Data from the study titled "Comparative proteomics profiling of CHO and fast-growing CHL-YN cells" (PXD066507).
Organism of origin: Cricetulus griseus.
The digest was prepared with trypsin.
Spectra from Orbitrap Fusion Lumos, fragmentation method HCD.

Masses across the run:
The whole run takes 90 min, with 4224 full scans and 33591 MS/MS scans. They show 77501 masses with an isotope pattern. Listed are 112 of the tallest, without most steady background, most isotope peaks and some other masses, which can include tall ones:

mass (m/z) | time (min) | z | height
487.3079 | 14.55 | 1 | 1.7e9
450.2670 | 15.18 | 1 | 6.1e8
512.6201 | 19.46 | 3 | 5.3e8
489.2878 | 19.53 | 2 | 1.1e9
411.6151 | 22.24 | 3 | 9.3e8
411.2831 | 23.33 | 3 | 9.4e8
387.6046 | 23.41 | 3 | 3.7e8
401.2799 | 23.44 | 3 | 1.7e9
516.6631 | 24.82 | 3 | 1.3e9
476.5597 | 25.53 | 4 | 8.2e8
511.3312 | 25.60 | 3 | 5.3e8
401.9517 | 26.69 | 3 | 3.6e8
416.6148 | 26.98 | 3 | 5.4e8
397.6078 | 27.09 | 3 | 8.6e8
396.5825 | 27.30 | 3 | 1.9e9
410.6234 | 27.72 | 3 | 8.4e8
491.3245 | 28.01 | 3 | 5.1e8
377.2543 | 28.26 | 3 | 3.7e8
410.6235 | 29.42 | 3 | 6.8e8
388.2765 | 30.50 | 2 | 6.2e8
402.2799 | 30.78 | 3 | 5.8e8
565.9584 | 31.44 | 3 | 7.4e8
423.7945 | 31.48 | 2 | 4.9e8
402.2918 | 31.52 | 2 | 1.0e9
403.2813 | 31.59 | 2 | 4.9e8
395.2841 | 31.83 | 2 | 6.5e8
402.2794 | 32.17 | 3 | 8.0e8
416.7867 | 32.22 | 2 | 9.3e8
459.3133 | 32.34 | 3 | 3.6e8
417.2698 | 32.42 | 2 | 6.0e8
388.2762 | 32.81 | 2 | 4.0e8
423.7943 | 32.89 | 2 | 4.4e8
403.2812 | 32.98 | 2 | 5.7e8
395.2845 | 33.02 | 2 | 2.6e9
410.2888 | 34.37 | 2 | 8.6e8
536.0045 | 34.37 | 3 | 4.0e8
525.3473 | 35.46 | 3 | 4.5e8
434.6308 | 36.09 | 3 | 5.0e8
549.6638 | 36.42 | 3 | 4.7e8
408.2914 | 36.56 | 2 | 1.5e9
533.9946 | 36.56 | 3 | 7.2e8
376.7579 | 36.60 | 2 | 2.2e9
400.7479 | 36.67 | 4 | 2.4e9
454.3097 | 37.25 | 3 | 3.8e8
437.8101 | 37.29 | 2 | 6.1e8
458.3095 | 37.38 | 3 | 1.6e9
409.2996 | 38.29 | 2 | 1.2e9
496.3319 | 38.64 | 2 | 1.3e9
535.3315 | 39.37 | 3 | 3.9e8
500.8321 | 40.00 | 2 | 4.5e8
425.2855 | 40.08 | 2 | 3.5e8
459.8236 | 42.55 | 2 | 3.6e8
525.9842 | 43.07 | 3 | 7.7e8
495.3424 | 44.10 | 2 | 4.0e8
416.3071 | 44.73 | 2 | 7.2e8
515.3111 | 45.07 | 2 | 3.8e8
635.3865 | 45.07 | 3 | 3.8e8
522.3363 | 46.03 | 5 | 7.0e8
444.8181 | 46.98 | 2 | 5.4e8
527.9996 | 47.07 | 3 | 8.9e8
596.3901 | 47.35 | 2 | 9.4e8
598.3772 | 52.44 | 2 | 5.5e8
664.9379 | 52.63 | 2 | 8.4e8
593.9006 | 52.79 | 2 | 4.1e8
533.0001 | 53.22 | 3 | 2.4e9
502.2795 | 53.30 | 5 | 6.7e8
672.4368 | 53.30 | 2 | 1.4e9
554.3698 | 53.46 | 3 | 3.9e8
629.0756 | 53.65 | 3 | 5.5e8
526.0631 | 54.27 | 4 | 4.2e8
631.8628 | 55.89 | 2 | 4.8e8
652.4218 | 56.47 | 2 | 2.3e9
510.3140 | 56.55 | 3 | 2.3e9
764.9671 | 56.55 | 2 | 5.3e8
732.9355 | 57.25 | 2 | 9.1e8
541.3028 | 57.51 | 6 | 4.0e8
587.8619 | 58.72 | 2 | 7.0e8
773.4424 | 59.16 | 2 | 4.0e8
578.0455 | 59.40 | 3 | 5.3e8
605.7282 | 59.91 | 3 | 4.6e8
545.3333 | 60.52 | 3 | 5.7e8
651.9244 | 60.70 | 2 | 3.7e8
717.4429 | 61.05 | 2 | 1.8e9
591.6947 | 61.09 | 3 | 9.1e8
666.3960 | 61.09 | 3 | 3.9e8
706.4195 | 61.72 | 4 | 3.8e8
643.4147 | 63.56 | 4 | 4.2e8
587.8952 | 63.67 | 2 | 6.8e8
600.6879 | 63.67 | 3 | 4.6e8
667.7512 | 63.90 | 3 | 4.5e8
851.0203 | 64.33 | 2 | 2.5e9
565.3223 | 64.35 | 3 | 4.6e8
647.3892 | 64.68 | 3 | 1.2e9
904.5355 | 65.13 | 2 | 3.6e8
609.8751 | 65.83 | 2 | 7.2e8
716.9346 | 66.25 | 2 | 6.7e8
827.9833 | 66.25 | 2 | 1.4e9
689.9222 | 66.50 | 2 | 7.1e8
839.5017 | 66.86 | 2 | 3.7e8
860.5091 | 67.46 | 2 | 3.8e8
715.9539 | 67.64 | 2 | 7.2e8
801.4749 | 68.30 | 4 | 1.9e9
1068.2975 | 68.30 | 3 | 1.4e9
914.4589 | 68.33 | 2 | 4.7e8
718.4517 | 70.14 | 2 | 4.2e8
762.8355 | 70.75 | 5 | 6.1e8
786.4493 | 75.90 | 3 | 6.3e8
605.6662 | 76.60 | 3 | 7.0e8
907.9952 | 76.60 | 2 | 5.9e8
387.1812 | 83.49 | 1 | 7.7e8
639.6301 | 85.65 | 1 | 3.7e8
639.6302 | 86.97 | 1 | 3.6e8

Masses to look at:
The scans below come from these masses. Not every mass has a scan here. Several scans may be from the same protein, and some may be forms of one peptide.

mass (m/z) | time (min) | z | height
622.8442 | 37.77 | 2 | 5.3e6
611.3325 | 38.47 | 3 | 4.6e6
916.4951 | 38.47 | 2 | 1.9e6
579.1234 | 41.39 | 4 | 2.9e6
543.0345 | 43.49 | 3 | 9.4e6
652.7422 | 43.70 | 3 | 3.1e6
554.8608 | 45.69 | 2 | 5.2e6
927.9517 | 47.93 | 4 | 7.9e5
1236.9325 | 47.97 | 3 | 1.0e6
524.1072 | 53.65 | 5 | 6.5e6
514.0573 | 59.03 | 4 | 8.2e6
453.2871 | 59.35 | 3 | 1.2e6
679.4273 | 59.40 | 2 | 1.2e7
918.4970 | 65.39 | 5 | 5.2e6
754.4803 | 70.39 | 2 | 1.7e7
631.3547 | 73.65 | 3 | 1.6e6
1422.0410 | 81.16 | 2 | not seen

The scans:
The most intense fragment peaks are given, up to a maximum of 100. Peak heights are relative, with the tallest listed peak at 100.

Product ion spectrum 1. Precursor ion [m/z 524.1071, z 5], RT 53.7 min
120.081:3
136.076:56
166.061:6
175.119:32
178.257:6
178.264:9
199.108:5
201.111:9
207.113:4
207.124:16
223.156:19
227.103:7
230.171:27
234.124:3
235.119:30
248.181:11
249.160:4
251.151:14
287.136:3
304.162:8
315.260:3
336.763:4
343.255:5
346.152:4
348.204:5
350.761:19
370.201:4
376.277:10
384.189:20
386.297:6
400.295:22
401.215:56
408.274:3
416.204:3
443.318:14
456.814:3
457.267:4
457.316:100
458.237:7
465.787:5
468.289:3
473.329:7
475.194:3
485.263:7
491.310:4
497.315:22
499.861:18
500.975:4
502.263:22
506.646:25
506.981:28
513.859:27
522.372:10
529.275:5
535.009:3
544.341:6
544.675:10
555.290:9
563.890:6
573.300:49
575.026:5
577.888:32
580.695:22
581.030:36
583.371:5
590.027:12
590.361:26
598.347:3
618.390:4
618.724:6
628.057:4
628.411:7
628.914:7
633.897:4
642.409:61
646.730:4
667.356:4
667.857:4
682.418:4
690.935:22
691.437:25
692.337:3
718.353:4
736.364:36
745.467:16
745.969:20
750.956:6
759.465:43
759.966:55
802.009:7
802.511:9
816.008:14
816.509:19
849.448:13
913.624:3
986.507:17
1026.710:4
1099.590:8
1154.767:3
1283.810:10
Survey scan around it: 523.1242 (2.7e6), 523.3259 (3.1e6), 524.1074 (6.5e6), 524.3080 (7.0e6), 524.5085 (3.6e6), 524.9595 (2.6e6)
Identified fragments: 175.119: y1 +R | 304.162: y2 +E | 401.215: y3 +P | 201.111: y3^2 | 502.263: y4 +T | 573.300: y5 +A | 736.364: y6 +Y | 849.448: y7 +I | 986.507: y8 +H | 1099.590: y9 +L | 667.356: y11^2 +PH | 343.255: b1 +(+229.16)-I | 350.761: b2^2 +K(+229.16) | 400.295: b3^2 +V | 913.624: b4 +N | 457.316: b4^2 | 1026.710: b5 +I | 513.859: b5^2 | 1154.767: b6 +Q | 577.888: b6^2 | 1283.810: b7 +E | 642.409: b7^2 | 690.935: b8^2 +P | 759.465: b9^2 +H | 506.646: b9^3 | 816.008: b10^2 +L | 544.341: b10^3 | 590.027: b11^3 +H | 287.136: y2-NH3 | 384.189: y3-NH3 | 555.290: y5-H2O | 718.353: y6-H2O | 633.897: b7-NH3^2 | 682.418: b8-NH3^2 | 750.956: b9-NH3^2 | 315.260: a1 | 199.108: internal TP | 207.124: internal PH-CO | 223.156: internal HL-CO | 227.103: internal EP | 235.119: internal PH | 251.151: internal HL | 348.204: internal PHL | 485.263: internal PHLH | 598.347: internal PHLHI | 136.076: Y immonium | 230.171: cleaved tag | 506.981: b9^3+i | 544.675: b10^3+i | 667.857: y11^2+i | 691.437: b8^2+i | 759.966: b9^2+i | 816.509: b10^2+i
Hits: {"(+229.16)-IK(+229.16)VNIQEPHLHIYATPER": "99%"}
Protein: Inter-alpha-trypsin inhibitor heavy chain H4 (I79_000475, G3GSF1)

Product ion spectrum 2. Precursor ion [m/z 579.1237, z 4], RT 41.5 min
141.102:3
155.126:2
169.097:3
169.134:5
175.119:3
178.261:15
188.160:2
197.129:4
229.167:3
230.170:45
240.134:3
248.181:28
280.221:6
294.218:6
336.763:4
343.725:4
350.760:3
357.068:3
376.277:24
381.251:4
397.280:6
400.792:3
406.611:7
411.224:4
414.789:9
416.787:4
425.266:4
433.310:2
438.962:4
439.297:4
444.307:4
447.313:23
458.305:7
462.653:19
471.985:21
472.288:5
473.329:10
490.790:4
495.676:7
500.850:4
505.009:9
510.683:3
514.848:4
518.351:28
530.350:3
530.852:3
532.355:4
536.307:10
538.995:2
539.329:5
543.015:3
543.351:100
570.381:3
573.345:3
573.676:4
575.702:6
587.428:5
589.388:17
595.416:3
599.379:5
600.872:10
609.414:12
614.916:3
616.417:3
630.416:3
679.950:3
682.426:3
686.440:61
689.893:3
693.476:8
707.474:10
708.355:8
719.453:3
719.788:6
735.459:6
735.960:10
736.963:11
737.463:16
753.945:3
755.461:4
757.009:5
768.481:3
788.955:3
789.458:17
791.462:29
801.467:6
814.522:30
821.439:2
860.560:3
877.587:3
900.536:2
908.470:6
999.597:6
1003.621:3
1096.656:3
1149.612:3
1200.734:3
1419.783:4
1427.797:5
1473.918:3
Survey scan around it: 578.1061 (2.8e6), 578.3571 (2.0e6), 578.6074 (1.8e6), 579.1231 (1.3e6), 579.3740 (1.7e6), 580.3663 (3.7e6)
Identified fragments: 376.277: y1 +K(+229.16) | 447.313: y2 +A | 518.351: y3 +A | 589.388: y4 +A | 686.440: y5 +P | 343.725: y5^2 | 801.467: y6 +D | 900.536: y7 +V | 999.597: y8 +V | 1096.656: y9 +P | 587.428: b1 +(+229.16)-K(+229.16) | 294.218: b1^2 | 381.251: b3^2 +SS | 860.560: b4 +V | 609.414: b5^2 +K(+229.16) | 406.611: b5^3 | 438.962: b6^3 +P | 707.474: b7^2 +V | 471.985: b7^3 | 757.009: b8^2 +V | 505.009: b8^3 | 814.522: b9^2 +D | 543.351: b9^3 | 575.702: b10^3 +P | 599.379: b11^3 +A | 768.481: y11-NH3^2 | 141.102: internal PA-CO | 169.097: internal PA | 169.134: internal PV-CO | 197.129: internal PV | 240.134: internal PAA | 411.224: internal PVVD | 230.170: cleaved tag | 439.297: b6^3+i
Hits: {"(+229.16)-K(+229.16)SSVK(+229.16)PVVDPAAAK(+229.16)": "99%"}
Protein: Anamorsin (Ciapin1, G3HIL4)
Probably co-isolated: (+229.16)-K(+229.16)IQSLGDC(+57.02)K(+229.16), 3+, precursor 579.35. Ions: 536.307: y2 | 708.355: y4 | 821.439: y5 | 908.470: y6 | 1149.612: y8 | 1200.734: b7

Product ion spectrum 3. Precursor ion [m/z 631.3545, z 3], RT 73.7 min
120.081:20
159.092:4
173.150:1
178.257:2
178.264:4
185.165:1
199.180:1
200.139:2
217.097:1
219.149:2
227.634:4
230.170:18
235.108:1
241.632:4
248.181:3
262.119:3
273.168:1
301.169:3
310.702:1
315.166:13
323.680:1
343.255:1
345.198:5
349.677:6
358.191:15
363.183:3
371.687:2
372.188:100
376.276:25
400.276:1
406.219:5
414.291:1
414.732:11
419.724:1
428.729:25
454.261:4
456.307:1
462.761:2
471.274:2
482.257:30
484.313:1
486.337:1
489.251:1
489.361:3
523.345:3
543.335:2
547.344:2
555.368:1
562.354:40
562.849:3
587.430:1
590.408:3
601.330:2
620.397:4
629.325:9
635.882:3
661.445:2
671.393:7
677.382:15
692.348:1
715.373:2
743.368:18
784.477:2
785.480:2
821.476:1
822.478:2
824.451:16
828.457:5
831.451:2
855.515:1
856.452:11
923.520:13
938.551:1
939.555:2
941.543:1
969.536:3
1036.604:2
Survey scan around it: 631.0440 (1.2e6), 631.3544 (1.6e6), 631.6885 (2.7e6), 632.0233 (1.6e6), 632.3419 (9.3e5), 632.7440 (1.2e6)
Identified fragments: 376.276: y1 +K(+229.16) | 562.354: y2 +W | 677.382: y3 +D | 824.451: y4 +F | 923.520: y5 +V | 1036.604: y6 +I | 345.198: b1 +(+229.16)-D | 482.257: b2 +H | 241.632: b2^2 | 629.325: b3 +F | 315.166: b3^2 | 743.368: b4 +N | 372.188: b4^2 | 856.452: b5 +L | 428.729: b5^2 | 969.536: b6 +I | 273.168: y2-NH3^2 | 363.183: b4-H2O^2 | 419.724: b5-H2O^2 | 454.261: a2 | 601.330: a3 | 715.373: a4 | 828.457: a5 | 941.543: a6 | 262.119: internal FN | 120.081: F immonium | 159.092: W immonium | 230.170: cleaved tag
Hits: {"(+229.16)-DHFNLIVFDWK(+229.16)": "99%"}
Protein: Inter-alpha-trypsin inhibitor heavy chain H4 (I79_000475, G3GSF1)

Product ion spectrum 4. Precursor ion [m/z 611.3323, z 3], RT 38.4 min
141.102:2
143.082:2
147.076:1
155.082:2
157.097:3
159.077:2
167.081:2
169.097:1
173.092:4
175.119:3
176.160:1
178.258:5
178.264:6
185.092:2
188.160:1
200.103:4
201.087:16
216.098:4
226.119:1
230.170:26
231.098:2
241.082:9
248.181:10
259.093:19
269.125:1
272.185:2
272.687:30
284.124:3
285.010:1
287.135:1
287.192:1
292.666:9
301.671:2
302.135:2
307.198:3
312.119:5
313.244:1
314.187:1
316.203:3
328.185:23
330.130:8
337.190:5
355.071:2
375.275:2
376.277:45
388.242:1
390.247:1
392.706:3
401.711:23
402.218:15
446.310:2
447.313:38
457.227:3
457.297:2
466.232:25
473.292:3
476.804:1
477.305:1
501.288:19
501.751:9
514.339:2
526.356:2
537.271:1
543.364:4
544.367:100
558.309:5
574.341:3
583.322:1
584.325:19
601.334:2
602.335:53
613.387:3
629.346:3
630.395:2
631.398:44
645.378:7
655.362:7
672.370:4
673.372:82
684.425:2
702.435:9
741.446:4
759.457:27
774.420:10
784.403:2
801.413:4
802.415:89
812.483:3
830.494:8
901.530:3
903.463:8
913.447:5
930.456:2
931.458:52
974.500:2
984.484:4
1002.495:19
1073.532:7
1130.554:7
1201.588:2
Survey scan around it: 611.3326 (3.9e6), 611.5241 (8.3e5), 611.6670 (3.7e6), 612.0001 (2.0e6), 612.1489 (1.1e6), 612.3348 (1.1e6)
Identified fragments: 376.277: y1 +K(+229.16) | 447.313: y2 +A | 544.367: y3 +P | 272.687: y3^2 | 631.398: y4 +S | 316.203: y4^2 | 702.435: y5 +A | 759.457: y6 +G | 830.494: y7 +A | 901.530: y8 +A | 287.192: b1 +(+229.16)-G | 402.218: b2 +D | 501.288: b3 +V | 602.335: b4 +T | 673.372: b5 +A | 802.415: b6 +E | 931.458: b7 +E | 1002.495: b8 +A | 1073.532: b9 +A | 1130.554: b10 +G | 1201.588: b11 +A | 526.356: y3-H2O | 613.387: y4-H2O | 307.198: y4-H2O^2 | 684.425: y5-H2O | 741.446: y6-H2O | 812.483: y7-H2O | 584.325: b4-H2O | 655.362: b5-H2O | 784.403: b6-H2O | 913.447: b7-H2O | 984.484: b8-H2O | 473.292: a3 | 574.341: a4 | 645.378: a5 | 774.420: a6 | 903.463: a7 | 974.500: a8 | 141.102: internal PA-CO | 143.082: internal AA | 155.082: internal TA-H2O | 157.097: internal SP-CO | 159.077: internal AS | 167.081: internal SP-H2O | 169.097: internal PA | 173.092: internal TA | 185.092: internal SP | 200.103: internal AAG | 201.087: internal AE | 216.098: internal GAS | 231.098: internal EE-CO | 241.082: internal EE-H2O | 259.093: internal EE | 284.124: internal TAE-H2O | 287.135: internal AGAS | 302.135: internal TAE | 312.119: internal AEE-H2O | 330.130: internal AEE | 230.170: cleaved tag
Hits: {"(+229.16)-GDVTAEEAAGASPAK(+229.16)": "99%"}
Protein: MARCKS-related protein (A0A3L7I865)

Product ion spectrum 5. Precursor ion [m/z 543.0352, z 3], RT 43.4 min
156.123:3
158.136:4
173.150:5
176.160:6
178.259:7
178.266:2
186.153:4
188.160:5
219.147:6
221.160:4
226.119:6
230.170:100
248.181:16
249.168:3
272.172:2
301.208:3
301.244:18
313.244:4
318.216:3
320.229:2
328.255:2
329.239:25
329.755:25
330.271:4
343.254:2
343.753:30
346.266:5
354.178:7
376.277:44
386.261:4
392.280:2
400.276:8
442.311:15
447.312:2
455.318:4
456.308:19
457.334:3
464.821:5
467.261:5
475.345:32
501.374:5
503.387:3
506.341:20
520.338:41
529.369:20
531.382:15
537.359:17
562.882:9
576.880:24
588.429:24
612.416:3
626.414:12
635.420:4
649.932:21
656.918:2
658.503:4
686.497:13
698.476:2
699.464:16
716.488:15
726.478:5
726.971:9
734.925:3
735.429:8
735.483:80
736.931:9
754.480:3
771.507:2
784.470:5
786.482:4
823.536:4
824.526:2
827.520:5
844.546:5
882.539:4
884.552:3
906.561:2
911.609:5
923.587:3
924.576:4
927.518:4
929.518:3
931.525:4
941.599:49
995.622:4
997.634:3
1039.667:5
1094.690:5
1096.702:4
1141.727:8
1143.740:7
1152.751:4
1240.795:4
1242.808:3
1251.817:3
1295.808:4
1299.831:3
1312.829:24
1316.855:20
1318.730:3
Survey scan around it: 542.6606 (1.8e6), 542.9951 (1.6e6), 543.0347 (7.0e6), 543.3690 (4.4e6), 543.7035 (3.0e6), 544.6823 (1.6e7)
Identified fragments: 376.277: y1 +K(+229.16) | 475.345: y2 +V | 588.429: y3 +L | 716.488: y4 +Q | 844.546: y5 +Q | 941.599: y6 +P | 649.932: y7^2 +K(+229.16) | 329.239: b1 +(+229.16)-V | 686.497: b2 +K(+229.16) | 343.753: b2^2 | 392.280: b3^2 +P | 911.609: b4 +Q | 456.308: b4^2 | 1039.667: b5 +Q | 520.338: b5^2 | 1152.751: b6 +L | 576.880: b6^2 | 1251.817: b7 +V | 626.414: b7^2 | 457.334: y2-H2O | 698.476: y4-H2O | 699.464: y4-NH3 | 827.520: y5-NH3 | 924.576: y6-NH3 | 301.244: a1 | 658.503: a2 | 537.359: p-NH3^3 | 226.119: internal PQ | 354.178: internal PQQ | 455.318: internal K(+229.16)P | 467.261: internal PQQL | 230.170: cleaved tag
Hits: {"(+229.16)-VK(+229.16)PQQLVK(+229.16)": "99%"}
Protein: Inter-alpha-trypsin inhibitor heavy chain H4 (I79_000475, G3GSF1)

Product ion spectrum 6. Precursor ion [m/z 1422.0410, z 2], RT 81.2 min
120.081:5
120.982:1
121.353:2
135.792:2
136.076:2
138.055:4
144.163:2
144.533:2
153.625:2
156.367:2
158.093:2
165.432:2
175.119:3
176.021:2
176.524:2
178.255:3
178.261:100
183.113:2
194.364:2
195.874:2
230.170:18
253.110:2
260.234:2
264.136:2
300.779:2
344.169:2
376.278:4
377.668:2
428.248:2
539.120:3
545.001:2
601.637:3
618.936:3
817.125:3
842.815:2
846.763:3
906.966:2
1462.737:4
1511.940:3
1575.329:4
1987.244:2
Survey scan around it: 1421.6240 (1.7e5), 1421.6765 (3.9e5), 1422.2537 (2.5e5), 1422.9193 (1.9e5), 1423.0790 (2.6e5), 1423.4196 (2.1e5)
Identified fragments: none made
Hits: no confident match

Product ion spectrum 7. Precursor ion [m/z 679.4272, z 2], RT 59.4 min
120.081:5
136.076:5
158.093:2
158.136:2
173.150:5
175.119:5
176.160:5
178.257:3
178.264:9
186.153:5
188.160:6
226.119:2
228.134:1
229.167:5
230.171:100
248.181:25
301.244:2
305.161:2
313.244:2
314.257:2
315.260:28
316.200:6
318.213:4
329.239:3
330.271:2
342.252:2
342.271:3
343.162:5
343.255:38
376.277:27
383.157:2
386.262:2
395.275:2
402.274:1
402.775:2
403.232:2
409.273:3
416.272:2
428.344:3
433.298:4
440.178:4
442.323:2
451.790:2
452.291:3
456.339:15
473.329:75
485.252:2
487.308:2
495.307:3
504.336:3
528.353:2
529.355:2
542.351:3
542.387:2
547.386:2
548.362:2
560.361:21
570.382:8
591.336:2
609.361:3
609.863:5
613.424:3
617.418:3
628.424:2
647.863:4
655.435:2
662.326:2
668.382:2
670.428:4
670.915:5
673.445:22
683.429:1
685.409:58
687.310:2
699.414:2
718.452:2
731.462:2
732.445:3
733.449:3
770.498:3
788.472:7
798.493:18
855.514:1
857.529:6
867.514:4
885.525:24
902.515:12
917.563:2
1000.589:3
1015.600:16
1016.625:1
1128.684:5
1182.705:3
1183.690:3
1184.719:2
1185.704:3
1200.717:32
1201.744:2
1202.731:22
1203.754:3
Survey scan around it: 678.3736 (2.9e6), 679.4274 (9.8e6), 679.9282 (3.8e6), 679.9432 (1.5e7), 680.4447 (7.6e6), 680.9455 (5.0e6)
Identified fragments: 376.277: y1 +K(+229.16) | 473.329: y2 +P | 560.361: y3 +S | 673.445: y4 +L | 788.472: y5 +D | 902.515: y6 +N | 1015.600: y7 +L | 343.255: b1 +(+229.16)-I | 456.339: b2 +L | 570.382: b3 +N | 685.409: b4 +D | 798.493: b5 +L | 885.525: b6 +S | 542.351: y3-H2O | 655.435: y4-H2O | 668.382: b4-NH3 | 867.514: b6-H2O | 315.260: a1 | 428.344: a2 | 542.387: a3 | 770.498: a5 | 857.529: a6 | 670.428: p-H2O^2 | 670.915: p-NH3^2 | 228.134: internal LN | 343.162: internal LND | 230.171: cleaved tag
Hits: {"(+229.16)-ILNDLSPK(+229.16)": "99%"}
Protein: Inter-alpha-trypsin inhibitor heavy chain H4 (I79_000475, G3GSF1)
Probably co-isolated: (+229.16)-LVSVLQNK(+229.16), 2+, precursor 679.94. Ions: 442.323: b2 | 529.355: b3 | 628.424: b4 | 731.462: y4 | 917.563: y6 | 1016.625: y7

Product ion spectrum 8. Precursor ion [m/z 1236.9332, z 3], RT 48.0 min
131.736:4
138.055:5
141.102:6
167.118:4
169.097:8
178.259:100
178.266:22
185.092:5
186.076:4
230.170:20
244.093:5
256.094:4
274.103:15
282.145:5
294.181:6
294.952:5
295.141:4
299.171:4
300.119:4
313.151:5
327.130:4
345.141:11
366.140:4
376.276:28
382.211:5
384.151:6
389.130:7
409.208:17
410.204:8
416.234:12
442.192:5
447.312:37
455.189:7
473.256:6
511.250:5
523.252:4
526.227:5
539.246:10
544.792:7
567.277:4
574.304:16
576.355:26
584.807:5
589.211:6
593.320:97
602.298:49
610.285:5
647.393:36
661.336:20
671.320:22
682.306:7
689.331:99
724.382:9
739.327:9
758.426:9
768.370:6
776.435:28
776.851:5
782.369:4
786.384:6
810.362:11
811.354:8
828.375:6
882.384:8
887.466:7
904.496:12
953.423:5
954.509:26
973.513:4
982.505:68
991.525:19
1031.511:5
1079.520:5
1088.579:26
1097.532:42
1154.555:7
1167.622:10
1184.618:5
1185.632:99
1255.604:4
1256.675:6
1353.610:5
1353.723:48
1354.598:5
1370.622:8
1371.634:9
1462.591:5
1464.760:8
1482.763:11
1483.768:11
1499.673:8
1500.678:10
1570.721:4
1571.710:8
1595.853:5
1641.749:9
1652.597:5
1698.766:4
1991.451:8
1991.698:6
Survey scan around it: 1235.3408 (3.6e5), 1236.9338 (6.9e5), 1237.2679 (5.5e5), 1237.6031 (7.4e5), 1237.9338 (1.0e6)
Identified fragments: 376.276: y1 +K(+229.16) | 447.312: y2 +A | 576.355: y3 +E | 647.393: y4 +A | 776.435: y5 +E | 904.496: y6 +Q | 991.525: y7 +S | 1088.579: y8 +P | 544.792: y8^2 | 1185.632: y9 +P | 593.320: y9^2 | 1256.675: y10 +A | 1353.723: y11 +P | 1482.763: y12 +E | 1595.853: y13 +I | 416.234: b2 +(+229.16)-GE | 473.256: b3 +G | 602.298: b4 +E | 689.331: b5 +S | 786.384: b6 +P | 982.505: b8 +PV | 1097.532: b9 +N(+0.98) | 1154.555: b10 +G | 1255.604: b11 +T | 1370.622: b12 +D | 1499.673: b13 +E | 1570.721: b14 +A | 1641.749: b15 +A | 1698.766: b16 +G | 758.426: y5-H2O | 887.466: y6-NH3 | 973.513: y7-H2O | 1167.622: y9-H2O | 584.807: y9-NH3^2 | 1464.760: y12-H2O | 671.320: b5-H2O | 768.370: b6-H2O | 1079.520: b9-H2O | 1353.610: b12-NH3 | 574.304: a4 | 661.336: a5 | 954.509: a8 | 141.102: internal PA-CO | 169.097: internal PA | 185.092: internal SP | 244.093: internal GDA | 256.094: internal GES-H2O | 274.103: internal GES | 282.145: internal SPP | 294.181: internal PPV | 295.141: internal PSQ-H2O | 313.151: internal PSQ | 327.130: internal SQE-H2O | 345.141: internal SQE | 389.130: internal N(+0.98)GTD | 409.208: internal PPVN(+0.98) | 410.204: internal PPSQ | 442.192: internal PSQE | 539.246: internal PPSQE | 567.277: internal PPVN(+0.98)GT | 610.285: internal PPSQEA | 230.170: cleaved tag | 1371.634: b12+i | 1483.768: y12+i | 1500.678: b13+i
Hits: {"(+229.16)-GEGESPPVN(+0.98)GTDEAAGATGDAIEPAPPSQEAEAK(+229.16)": "99%"}
Protein: MARCKS-related protein (A0A3L7I865)

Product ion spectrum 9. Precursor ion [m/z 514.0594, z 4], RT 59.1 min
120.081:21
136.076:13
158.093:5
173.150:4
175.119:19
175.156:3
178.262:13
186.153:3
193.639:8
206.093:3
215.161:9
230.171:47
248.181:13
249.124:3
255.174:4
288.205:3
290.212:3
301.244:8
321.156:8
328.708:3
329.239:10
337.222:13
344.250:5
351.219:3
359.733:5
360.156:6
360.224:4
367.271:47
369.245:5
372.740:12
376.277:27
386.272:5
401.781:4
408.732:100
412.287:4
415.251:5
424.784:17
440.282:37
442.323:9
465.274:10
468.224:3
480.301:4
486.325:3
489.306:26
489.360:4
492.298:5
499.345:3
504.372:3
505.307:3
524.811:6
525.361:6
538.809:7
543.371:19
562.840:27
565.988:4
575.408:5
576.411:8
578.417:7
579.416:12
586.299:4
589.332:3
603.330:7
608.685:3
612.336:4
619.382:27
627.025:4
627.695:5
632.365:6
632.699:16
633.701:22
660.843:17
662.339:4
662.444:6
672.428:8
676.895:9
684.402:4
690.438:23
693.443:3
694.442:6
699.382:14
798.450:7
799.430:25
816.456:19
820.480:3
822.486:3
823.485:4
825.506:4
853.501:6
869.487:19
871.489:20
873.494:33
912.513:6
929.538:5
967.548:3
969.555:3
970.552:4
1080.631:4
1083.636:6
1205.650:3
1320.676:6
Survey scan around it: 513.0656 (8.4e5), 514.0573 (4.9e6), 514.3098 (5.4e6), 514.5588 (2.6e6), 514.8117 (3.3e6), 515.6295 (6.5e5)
Identified fragments: none made
Hits: unassigned

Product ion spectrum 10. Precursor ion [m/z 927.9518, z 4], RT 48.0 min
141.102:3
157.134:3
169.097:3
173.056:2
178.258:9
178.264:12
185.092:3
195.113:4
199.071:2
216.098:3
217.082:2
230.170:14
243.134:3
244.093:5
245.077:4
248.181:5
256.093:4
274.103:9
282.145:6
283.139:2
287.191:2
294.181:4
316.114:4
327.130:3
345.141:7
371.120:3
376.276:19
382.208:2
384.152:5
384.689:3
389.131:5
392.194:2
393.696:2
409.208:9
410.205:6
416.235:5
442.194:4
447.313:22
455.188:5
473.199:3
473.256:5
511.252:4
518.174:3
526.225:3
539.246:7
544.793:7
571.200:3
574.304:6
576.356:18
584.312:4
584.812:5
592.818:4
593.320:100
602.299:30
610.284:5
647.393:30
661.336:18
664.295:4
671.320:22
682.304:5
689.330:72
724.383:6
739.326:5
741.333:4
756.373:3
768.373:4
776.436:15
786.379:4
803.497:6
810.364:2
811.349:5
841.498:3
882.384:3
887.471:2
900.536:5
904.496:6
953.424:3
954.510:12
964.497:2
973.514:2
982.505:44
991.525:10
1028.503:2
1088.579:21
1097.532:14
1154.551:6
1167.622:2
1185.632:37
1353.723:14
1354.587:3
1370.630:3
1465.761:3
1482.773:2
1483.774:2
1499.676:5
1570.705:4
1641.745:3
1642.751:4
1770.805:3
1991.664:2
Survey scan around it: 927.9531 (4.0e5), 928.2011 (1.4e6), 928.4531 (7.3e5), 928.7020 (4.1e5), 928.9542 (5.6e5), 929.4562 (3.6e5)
The same neutral mass as scan 8, in a different charge state and at about the same time. The peaks in common include that scan's y6, y7, y8, y8^2, y9, y9^2, y11 and y12.
Identified fragments: 376.276: y1 +K(+229.16) | 447.313: y2 +A | 576.356: y3 +E | 647.393: y4 +A | 776.436: y5 +E | 904.496: y6 +Q | 991.525: y7 +S | 1088.579: y8 +P | 544.793: y8^2 | 1185.632: y9 +P | 593.320: y9^2 | 1353.723: y11 +PA | 1482.773: y12 +E | 287.191: b1 +(+229.16)-G | 416.235: b2 +E | 473.256: b3 +G | 602.299: b4 +E | 689.330: b5 +S | 786.379: b6 +P | 982.505: b8 +PV | 1097.532: b9 +N(+0.98) | 1154.551: b10 +G | 1370.630: b12 +TD | 1499.676: b13 +E | 1570.705: b14 +A | 1641.745: b15 +A | 887.471: y6-NH3 | 973.514: y7-H2O | 1167.622: y9-H2O | 584.312: y9-H2O^2 | 584.812: y9-NH3^2 | 671.320: b5-H2O | 768.373: b6-H2O | 964.497: b8-H2O | 574.304: a4 | 661.336: a5 | 954.510: a8 | 141.102: internal PA-CO | 169.097: internal PA | 173.056: internal N(+0.98)G | 185.092: internal SP | 195.113: internal PP | 199.071: internal ES-H2O | 216.098: internal SQ | 217.082: internal ES | 243.134: internal IE | 244.093: internal GDA | 245.077: internal DE | 256.093: internal GES-H2O | 274.103: internal GES | 282.145: internal SPP | 294.181: internal PPV | 316.114: internal EGE | 327.130: internal SQE-H2O | 345.141: internal SQE | 389.131: internal N(+0.98)GTD | 409.208: internal PPVN(+0.98) | 410.205: internal PPSQ | 442.194: internal PSQE | 539.246: internal PPSQE | 610.284: internal PPSQEA | 230.170: cleaved tag | 1483.774: y12+i | 1642.751: b15+i
Hits: {"(+229.16)-GEGESPPVN(+0.98)GTDEAAGATGDAIEPAPPSQEAEAK(+229.16)": "99%"}
Protein: MARCKS-related protein (A0A3L7I865)

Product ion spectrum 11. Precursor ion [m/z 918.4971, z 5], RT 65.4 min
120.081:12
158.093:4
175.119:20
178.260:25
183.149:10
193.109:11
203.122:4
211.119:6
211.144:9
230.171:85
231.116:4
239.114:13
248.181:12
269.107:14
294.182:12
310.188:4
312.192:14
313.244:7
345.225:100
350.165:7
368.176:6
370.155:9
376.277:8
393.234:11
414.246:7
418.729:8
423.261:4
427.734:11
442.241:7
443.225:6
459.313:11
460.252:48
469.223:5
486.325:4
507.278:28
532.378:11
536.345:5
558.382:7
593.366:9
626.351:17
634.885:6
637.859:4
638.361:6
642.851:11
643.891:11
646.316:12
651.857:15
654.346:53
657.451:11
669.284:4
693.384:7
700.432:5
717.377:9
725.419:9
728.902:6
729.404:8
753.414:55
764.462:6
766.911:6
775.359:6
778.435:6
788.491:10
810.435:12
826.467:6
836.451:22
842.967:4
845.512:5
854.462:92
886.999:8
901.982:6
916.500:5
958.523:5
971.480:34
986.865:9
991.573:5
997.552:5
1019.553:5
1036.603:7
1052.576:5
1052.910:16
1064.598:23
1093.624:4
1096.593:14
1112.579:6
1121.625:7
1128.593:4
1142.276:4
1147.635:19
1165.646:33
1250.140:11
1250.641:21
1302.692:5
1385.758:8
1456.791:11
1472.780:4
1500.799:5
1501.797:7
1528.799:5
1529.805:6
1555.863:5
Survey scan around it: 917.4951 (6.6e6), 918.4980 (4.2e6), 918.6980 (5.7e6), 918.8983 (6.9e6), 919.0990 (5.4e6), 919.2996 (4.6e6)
Identified fragments: 175.119: y1 +R | 345.225: y3 +GL | 460.252: y4 +N(+0.98) | 646.316: y6 +AD | 775.359: y7 +E | 971.480: y9 +PV | 1385.758: y11 +GK(+229.16) | 693.384: y11^2 | 1456.791: y12 +A | 728.902: y12^2 | 1555.863: y13 +V | 778.435: y13^2 | 1250.140: y21^2 | 1019.553: y24^3 +VTK(+229.16) | 1052.576: y25^3 +V | 393.234: b1 +(+229.16)-Y | 507.278: b2 +N | 654.346: b3 +F | 753.414: b4 +V | 854.462: b5 +T | 1064.598: b7 +PL | 1165.646: b8 +T | 651.857: b9^2 +H | 717.377: b10^2 +M | 766.911: b11^2 +V | 158.093: y1-NH3 | 442.241: y4-H2O | 443.225: y4-NH3 | 836.451: b5-H2O | 1147.635: b8-H2O | 642.851: b9-H2O^2 | 1036.603: b14-H2O^2 | 626.351: a3 | 725.419: a4 | 826.467: a5 | 183.149: internal PL-CO | 203.122: internal MV-CO | 211.119: internal TH-CO | 211.144: internal PL | 231.116: internal MV | 239.114: internal TH | 269.107: internal HM | 294.182: internal TPL-H2O | 312.192: internal TPL | 368.176: internal HMV | 370.155: internal THM | 459.313: internal TK(+229.16) | 469.223: internal THMV | 486.325: internal AGK(+229.16) | 558.382: internal VTK(+229.16) | 657.451: internal VVTK(+229.16) | 669.284: internal PEGQEQ | 120.081: F immonium | 230.171: cleaved tag | 729.404: y12^2+i | 1052.910: y25^3+i | 1250.641: y21^2+i
Hits: {"(+229.16)-YNFVTPLTHMVVTK(+229.16)PEGQEQFQVAGK(+229.16)PVEADN(+0.98)GLR": "99%"}
Protein: Inter-alpha-trypsin inhibitor heavy chain H4 (I79_000475, G3GSF1)

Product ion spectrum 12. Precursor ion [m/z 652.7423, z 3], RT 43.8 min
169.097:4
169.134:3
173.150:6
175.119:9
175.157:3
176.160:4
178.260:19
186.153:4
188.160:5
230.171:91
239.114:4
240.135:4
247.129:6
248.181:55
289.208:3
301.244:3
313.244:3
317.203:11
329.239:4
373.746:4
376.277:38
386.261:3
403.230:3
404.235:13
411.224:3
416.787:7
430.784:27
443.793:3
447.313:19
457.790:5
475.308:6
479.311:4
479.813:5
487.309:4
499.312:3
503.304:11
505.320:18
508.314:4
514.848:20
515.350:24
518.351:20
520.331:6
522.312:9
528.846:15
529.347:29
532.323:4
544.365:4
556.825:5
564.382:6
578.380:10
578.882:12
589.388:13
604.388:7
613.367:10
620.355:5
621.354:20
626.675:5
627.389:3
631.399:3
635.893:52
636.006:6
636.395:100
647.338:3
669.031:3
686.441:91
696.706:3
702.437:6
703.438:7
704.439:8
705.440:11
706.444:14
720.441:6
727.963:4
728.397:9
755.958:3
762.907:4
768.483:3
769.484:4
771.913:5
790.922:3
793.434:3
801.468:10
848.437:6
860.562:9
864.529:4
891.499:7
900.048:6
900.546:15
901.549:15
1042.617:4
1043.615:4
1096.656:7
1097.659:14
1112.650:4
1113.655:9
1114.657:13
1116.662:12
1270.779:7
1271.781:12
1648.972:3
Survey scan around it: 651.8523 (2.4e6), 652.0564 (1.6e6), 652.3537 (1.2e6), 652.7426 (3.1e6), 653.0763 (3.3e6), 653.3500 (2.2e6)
Relative to scan 2, this peptide measures about 357.26 Da lighter. The peaks in common include that scan's y1, y2, y3, y4, y5, y6 and y9. Moved by the same mass, divided by the ion's charge: that scan's b4 to 503.304 (b3 here), b5^2 to 430.784 (b4^2 here), b7^2 to 528.846 (b6^2 here), b8^2 to 578.380 (b7^2 here), b9^2 to 635.893 (b8^2 here).
Identified fragments: 376.277: y1 +K(+229.16) | 447.313: y2 +A | 518.351: y3 +A | 589.388: y4 +A | 686.441: y5 +P | 801.468: y6 +D | 1096.656: y9 +PVV | 317.203: b1 +(+229.16)-S | 404.235: b2 +S | 503.304: b3 +V | 860.562: b4 +K(+229.16) | 430.784: b4^2 | 479.311: b5^2 +P | 528.846: b6^2 +V | 578.380: b7^2 +V | 1270.779: b8 +D | 635.893: b8^2 | 768.483: y11-NH3^2 | 520.331: b6-NH3^2 | 289.208: a1 | 475.308: a3 | 240.135: internal PAA | 411.224: internal PVVD | 544.365: internal SVK(+229.16) | 230.171: cleaved tag | 479.813: b5^2+i | 578.882: b7^2+i
Hits: {"(+229.16)-SSVK(+229.16)PVVDPAAAK(+229.16)": "99%"}
Protein: Anamorsin (Ciapin1, G3HIL4)

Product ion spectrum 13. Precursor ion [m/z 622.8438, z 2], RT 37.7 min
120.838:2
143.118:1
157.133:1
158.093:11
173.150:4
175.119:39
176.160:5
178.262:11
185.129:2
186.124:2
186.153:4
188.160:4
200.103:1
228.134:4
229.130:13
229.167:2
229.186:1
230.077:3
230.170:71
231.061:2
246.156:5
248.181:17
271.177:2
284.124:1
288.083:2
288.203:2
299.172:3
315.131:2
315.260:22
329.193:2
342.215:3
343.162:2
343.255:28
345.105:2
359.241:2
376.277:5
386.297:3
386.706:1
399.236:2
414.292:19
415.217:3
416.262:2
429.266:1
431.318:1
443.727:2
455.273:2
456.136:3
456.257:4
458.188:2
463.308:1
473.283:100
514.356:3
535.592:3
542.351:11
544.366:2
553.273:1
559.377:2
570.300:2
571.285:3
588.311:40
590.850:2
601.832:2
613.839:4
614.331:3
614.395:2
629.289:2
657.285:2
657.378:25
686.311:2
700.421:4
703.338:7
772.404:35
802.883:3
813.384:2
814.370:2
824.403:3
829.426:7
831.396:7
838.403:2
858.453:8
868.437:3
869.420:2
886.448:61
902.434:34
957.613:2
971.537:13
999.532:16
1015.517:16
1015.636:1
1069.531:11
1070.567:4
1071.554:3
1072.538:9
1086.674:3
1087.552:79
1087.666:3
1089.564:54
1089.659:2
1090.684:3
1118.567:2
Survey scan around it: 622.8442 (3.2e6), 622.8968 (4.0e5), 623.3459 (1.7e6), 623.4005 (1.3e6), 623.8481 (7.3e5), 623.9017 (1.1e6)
Identified fragments: 175.119: y1 +R | 246.156: y2 +A | 359.241: y3 +L | 416.262: y4 +G | 473.283: y5 +G | 588.311: y6 +N(+0.98) | 703.338: y7 +D | 831.396: y8 +Q | 902.434: y9 +A | 343.255: b1 +(+229.16)-L | 414.292: b2 +A | 542.351: b3 +Q | 657.378: b4 +D | 772.404: b5 +N(+0.98) | 829.426: b6 +G | 886.448: b7 +G | 999.532: b8 +L | 1070.567: b9 +A | 158.093: y1-NH3 | 229.130: y2-NH3 | 342.215: y3-NH3 | 399.236: y4-NH3 | 456.257: y5-NH3 | 571.285: y6-NH3 | 686.311: y7-NH3 | 813.384: y8-H2O | 814.370: y8-NH3 | 868.437: b7-H2O | 869.420: b7-NH3 | 315.260: a1 | 386.297: a2 | 514.356: a3 | 858.453: a7 | 971.537: a8 | 613.839: p-H2O^2 | 614.331: p-NH3^2 | 157.133: internal LA-CO | 185.129: internal LA | 200.103: internal AQ | 228.134: internal GGL | 230.077: internal N(+0.98)GG | 231.061: internal DN(+0.98) | 288.083: internal DN(+0.98)G | 299.172: internal GGLA | 315.131: internal AQD | 343.162: internal N(+0.98)GGL | 345.105: internal DN(+0.98)GG | 230.170: cleaved tag
Hits: {"(+229.16)-LAQDN(+0.98)GGLAR": "99%"}
Protein: Inter-alpha-trypsin inhibitor heavy chain H4 (I79_000475, G3GSF1)

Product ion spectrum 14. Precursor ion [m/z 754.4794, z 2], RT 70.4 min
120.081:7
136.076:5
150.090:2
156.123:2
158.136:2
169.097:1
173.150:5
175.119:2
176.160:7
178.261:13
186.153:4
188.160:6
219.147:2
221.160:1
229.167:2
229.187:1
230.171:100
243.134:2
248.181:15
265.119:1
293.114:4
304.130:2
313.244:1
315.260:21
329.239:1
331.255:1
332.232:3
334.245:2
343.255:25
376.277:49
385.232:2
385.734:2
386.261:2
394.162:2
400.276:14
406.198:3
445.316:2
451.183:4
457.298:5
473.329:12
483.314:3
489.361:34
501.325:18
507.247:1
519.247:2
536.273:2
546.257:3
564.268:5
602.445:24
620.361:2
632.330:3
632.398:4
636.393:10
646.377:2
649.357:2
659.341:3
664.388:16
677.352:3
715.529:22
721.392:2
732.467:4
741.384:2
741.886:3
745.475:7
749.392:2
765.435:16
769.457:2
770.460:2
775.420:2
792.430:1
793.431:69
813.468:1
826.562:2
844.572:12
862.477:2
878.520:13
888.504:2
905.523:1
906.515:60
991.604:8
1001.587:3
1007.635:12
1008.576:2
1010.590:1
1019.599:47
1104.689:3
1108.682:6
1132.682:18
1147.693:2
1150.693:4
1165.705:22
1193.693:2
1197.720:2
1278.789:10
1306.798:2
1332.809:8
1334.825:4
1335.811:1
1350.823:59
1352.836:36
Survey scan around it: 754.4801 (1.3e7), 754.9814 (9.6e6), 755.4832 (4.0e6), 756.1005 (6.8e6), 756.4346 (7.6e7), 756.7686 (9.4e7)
Identified fragments: 376.277: y1 +K(+229.16) | 489.361: y2 +L | 602.445: y3 +L | 715.529: y4 +L | 844.572: y5 +E | 1007.635: y6 +Y | 1108.682: y7 +T | 1165.705: y8 +G | 343.255: b1 +(+229.16)-L | 400.276: b2 +G | 501.325: b3 +T | 664.388: b4 +Y | 793.431: b5 +E | 906.515: b6 +L | 1019.599: b7 +L | 1132.682: b8 +L | 826.562: y5-H2O | 1147.693: y8-H2O | 483.314: b3-H2O | 646.377: b4-H2O | 775.420: b5-H2O | 888.504: b6-H2O | 1001.587: b7-H2O | 315.260: a1 | 473.329: a3 | 636.393: a4 | 765.435: a5 | 878.520: a6 | 991.604: a7 | 1104.689: a8 | 745.475: p-H2O^2 | 243.134: internal EL | 265.119: internal TY | 293.114: internal YE | 394.162: internal TYE | 406.198: internal YEL | 451.183: internal GTYE | 507.247: internal TYEL | 136.076: Y immonium | 230.171: cleaved tag
Hits: {"(+229.16)-LGTYELLLK(+229.16)": "99%"}
Protein: Inter-alpha-trypsin inhibitor heavy chain H4 (I79_000475, G3GSF1)

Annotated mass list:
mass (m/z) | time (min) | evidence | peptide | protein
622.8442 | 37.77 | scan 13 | (+229.16)-LAQDN(+0.98)GGLAR | Inter-alpha-trypsin inhibitor heavy chain H4 (G3GSF1)
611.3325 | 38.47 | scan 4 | (+229.16)-GDVTAEEAAGASPAK(+229.16) | MARCKS-related protein (A0A3L7I865)
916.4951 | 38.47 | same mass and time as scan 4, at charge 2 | (+229.16)-GDVTAEEAAGASPAK(+229.16) | MARCKS-related protein (A0A3L7I865)
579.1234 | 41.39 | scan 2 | (+229.16)-K(+229.16)SSVK(+229.16)PVVDPAAAK(+229.16) | Ciapin1
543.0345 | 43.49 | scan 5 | (+229.16)-VK(+229.16)PQQLVK(+229.16) | Inter-alpha-trypsin inhibitor heavy chain H4 (G3GSF1)
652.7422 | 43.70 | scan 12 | (+229.16)-SSVK(+229.16)PVVDPAAAK(+229.16) | Ciapin1
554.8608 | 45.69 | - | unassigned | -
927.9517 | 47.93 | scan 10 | (+229.16)-GEGESPPVN(+0.98)GTDEAAGATGDAIEPAPPSQEAEAK(+229.16) | MARCKS-related protein (A0A3L7I865)
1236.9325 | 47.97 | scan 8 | (+229.16)-GEGESPPVN(+0.98)GTDEAAGATGDAIEPAPPSQEAEAK(+229.16) | MARCKS-related protein (A0A3L7I865)
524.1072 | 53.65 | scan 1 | (+229.16)-IK(+229.16)VNIQEPHLHIYATPER | Inter-alpha-trypsin inhibitor heavy chain H4 (G3GSF1)
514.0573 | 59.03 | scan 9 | unassigned | -
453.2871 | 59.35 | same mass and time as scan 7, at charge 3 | (+229.16)-ILNDLSPK(+229.16) | Inter-alpha-trypsin inhibitor heavy chain H4 (G3GSF1)
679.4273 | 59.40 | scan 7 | (+229.16)-ILNDLSPK(+229.16) | Inter-alpha-trypsin inhibitor heavy chain H4 (G3GSF1)
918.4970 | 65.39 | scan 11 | (+229.16)-YNFVTPLTHMVVTK(+229.16)PEGQEQFQVAGK(+229.16)PVEADN(+0.98)GLR | Inter-alpha-trypsin inhibitor heavy chain H4 (G3GSF1)
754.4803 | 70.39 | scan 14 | (+229.16)-LGTYELLLK(+229.16) | Inter-alpha-trypsin inhibitor heavy chain H4 (G3GSF1)
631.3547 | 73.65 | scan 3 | (+229.16)-DHFNLIVFDWK(+229.16) | Inter-alpha-trypsin inhibitor heavy chain H4 (G3GSF1)
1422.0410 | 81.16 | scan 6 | unassigned | -

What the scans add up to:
- Scans 1, 3, 5, 7, 11, 13 and 14: 7 peptides of Inter-alpha-trypsin inhibitor heavy chain H4 (I79_000475, G3GSF1). These scans cover residues 154-170, 300-318, 429-438, 580-614 and 634-651 of its 799 residues.
- Scans 2 and 12: 2 peptides of Anamorsin (Ciapin1, G3HIL4). These scans cover residues 181-194 of its 309 residues.
- Scans 4, 8 and 10: 2 peptides of MARCKS-related protein (A0A3L7I865). These scans cover residues 11-25 and 44-77 of its 200 residues.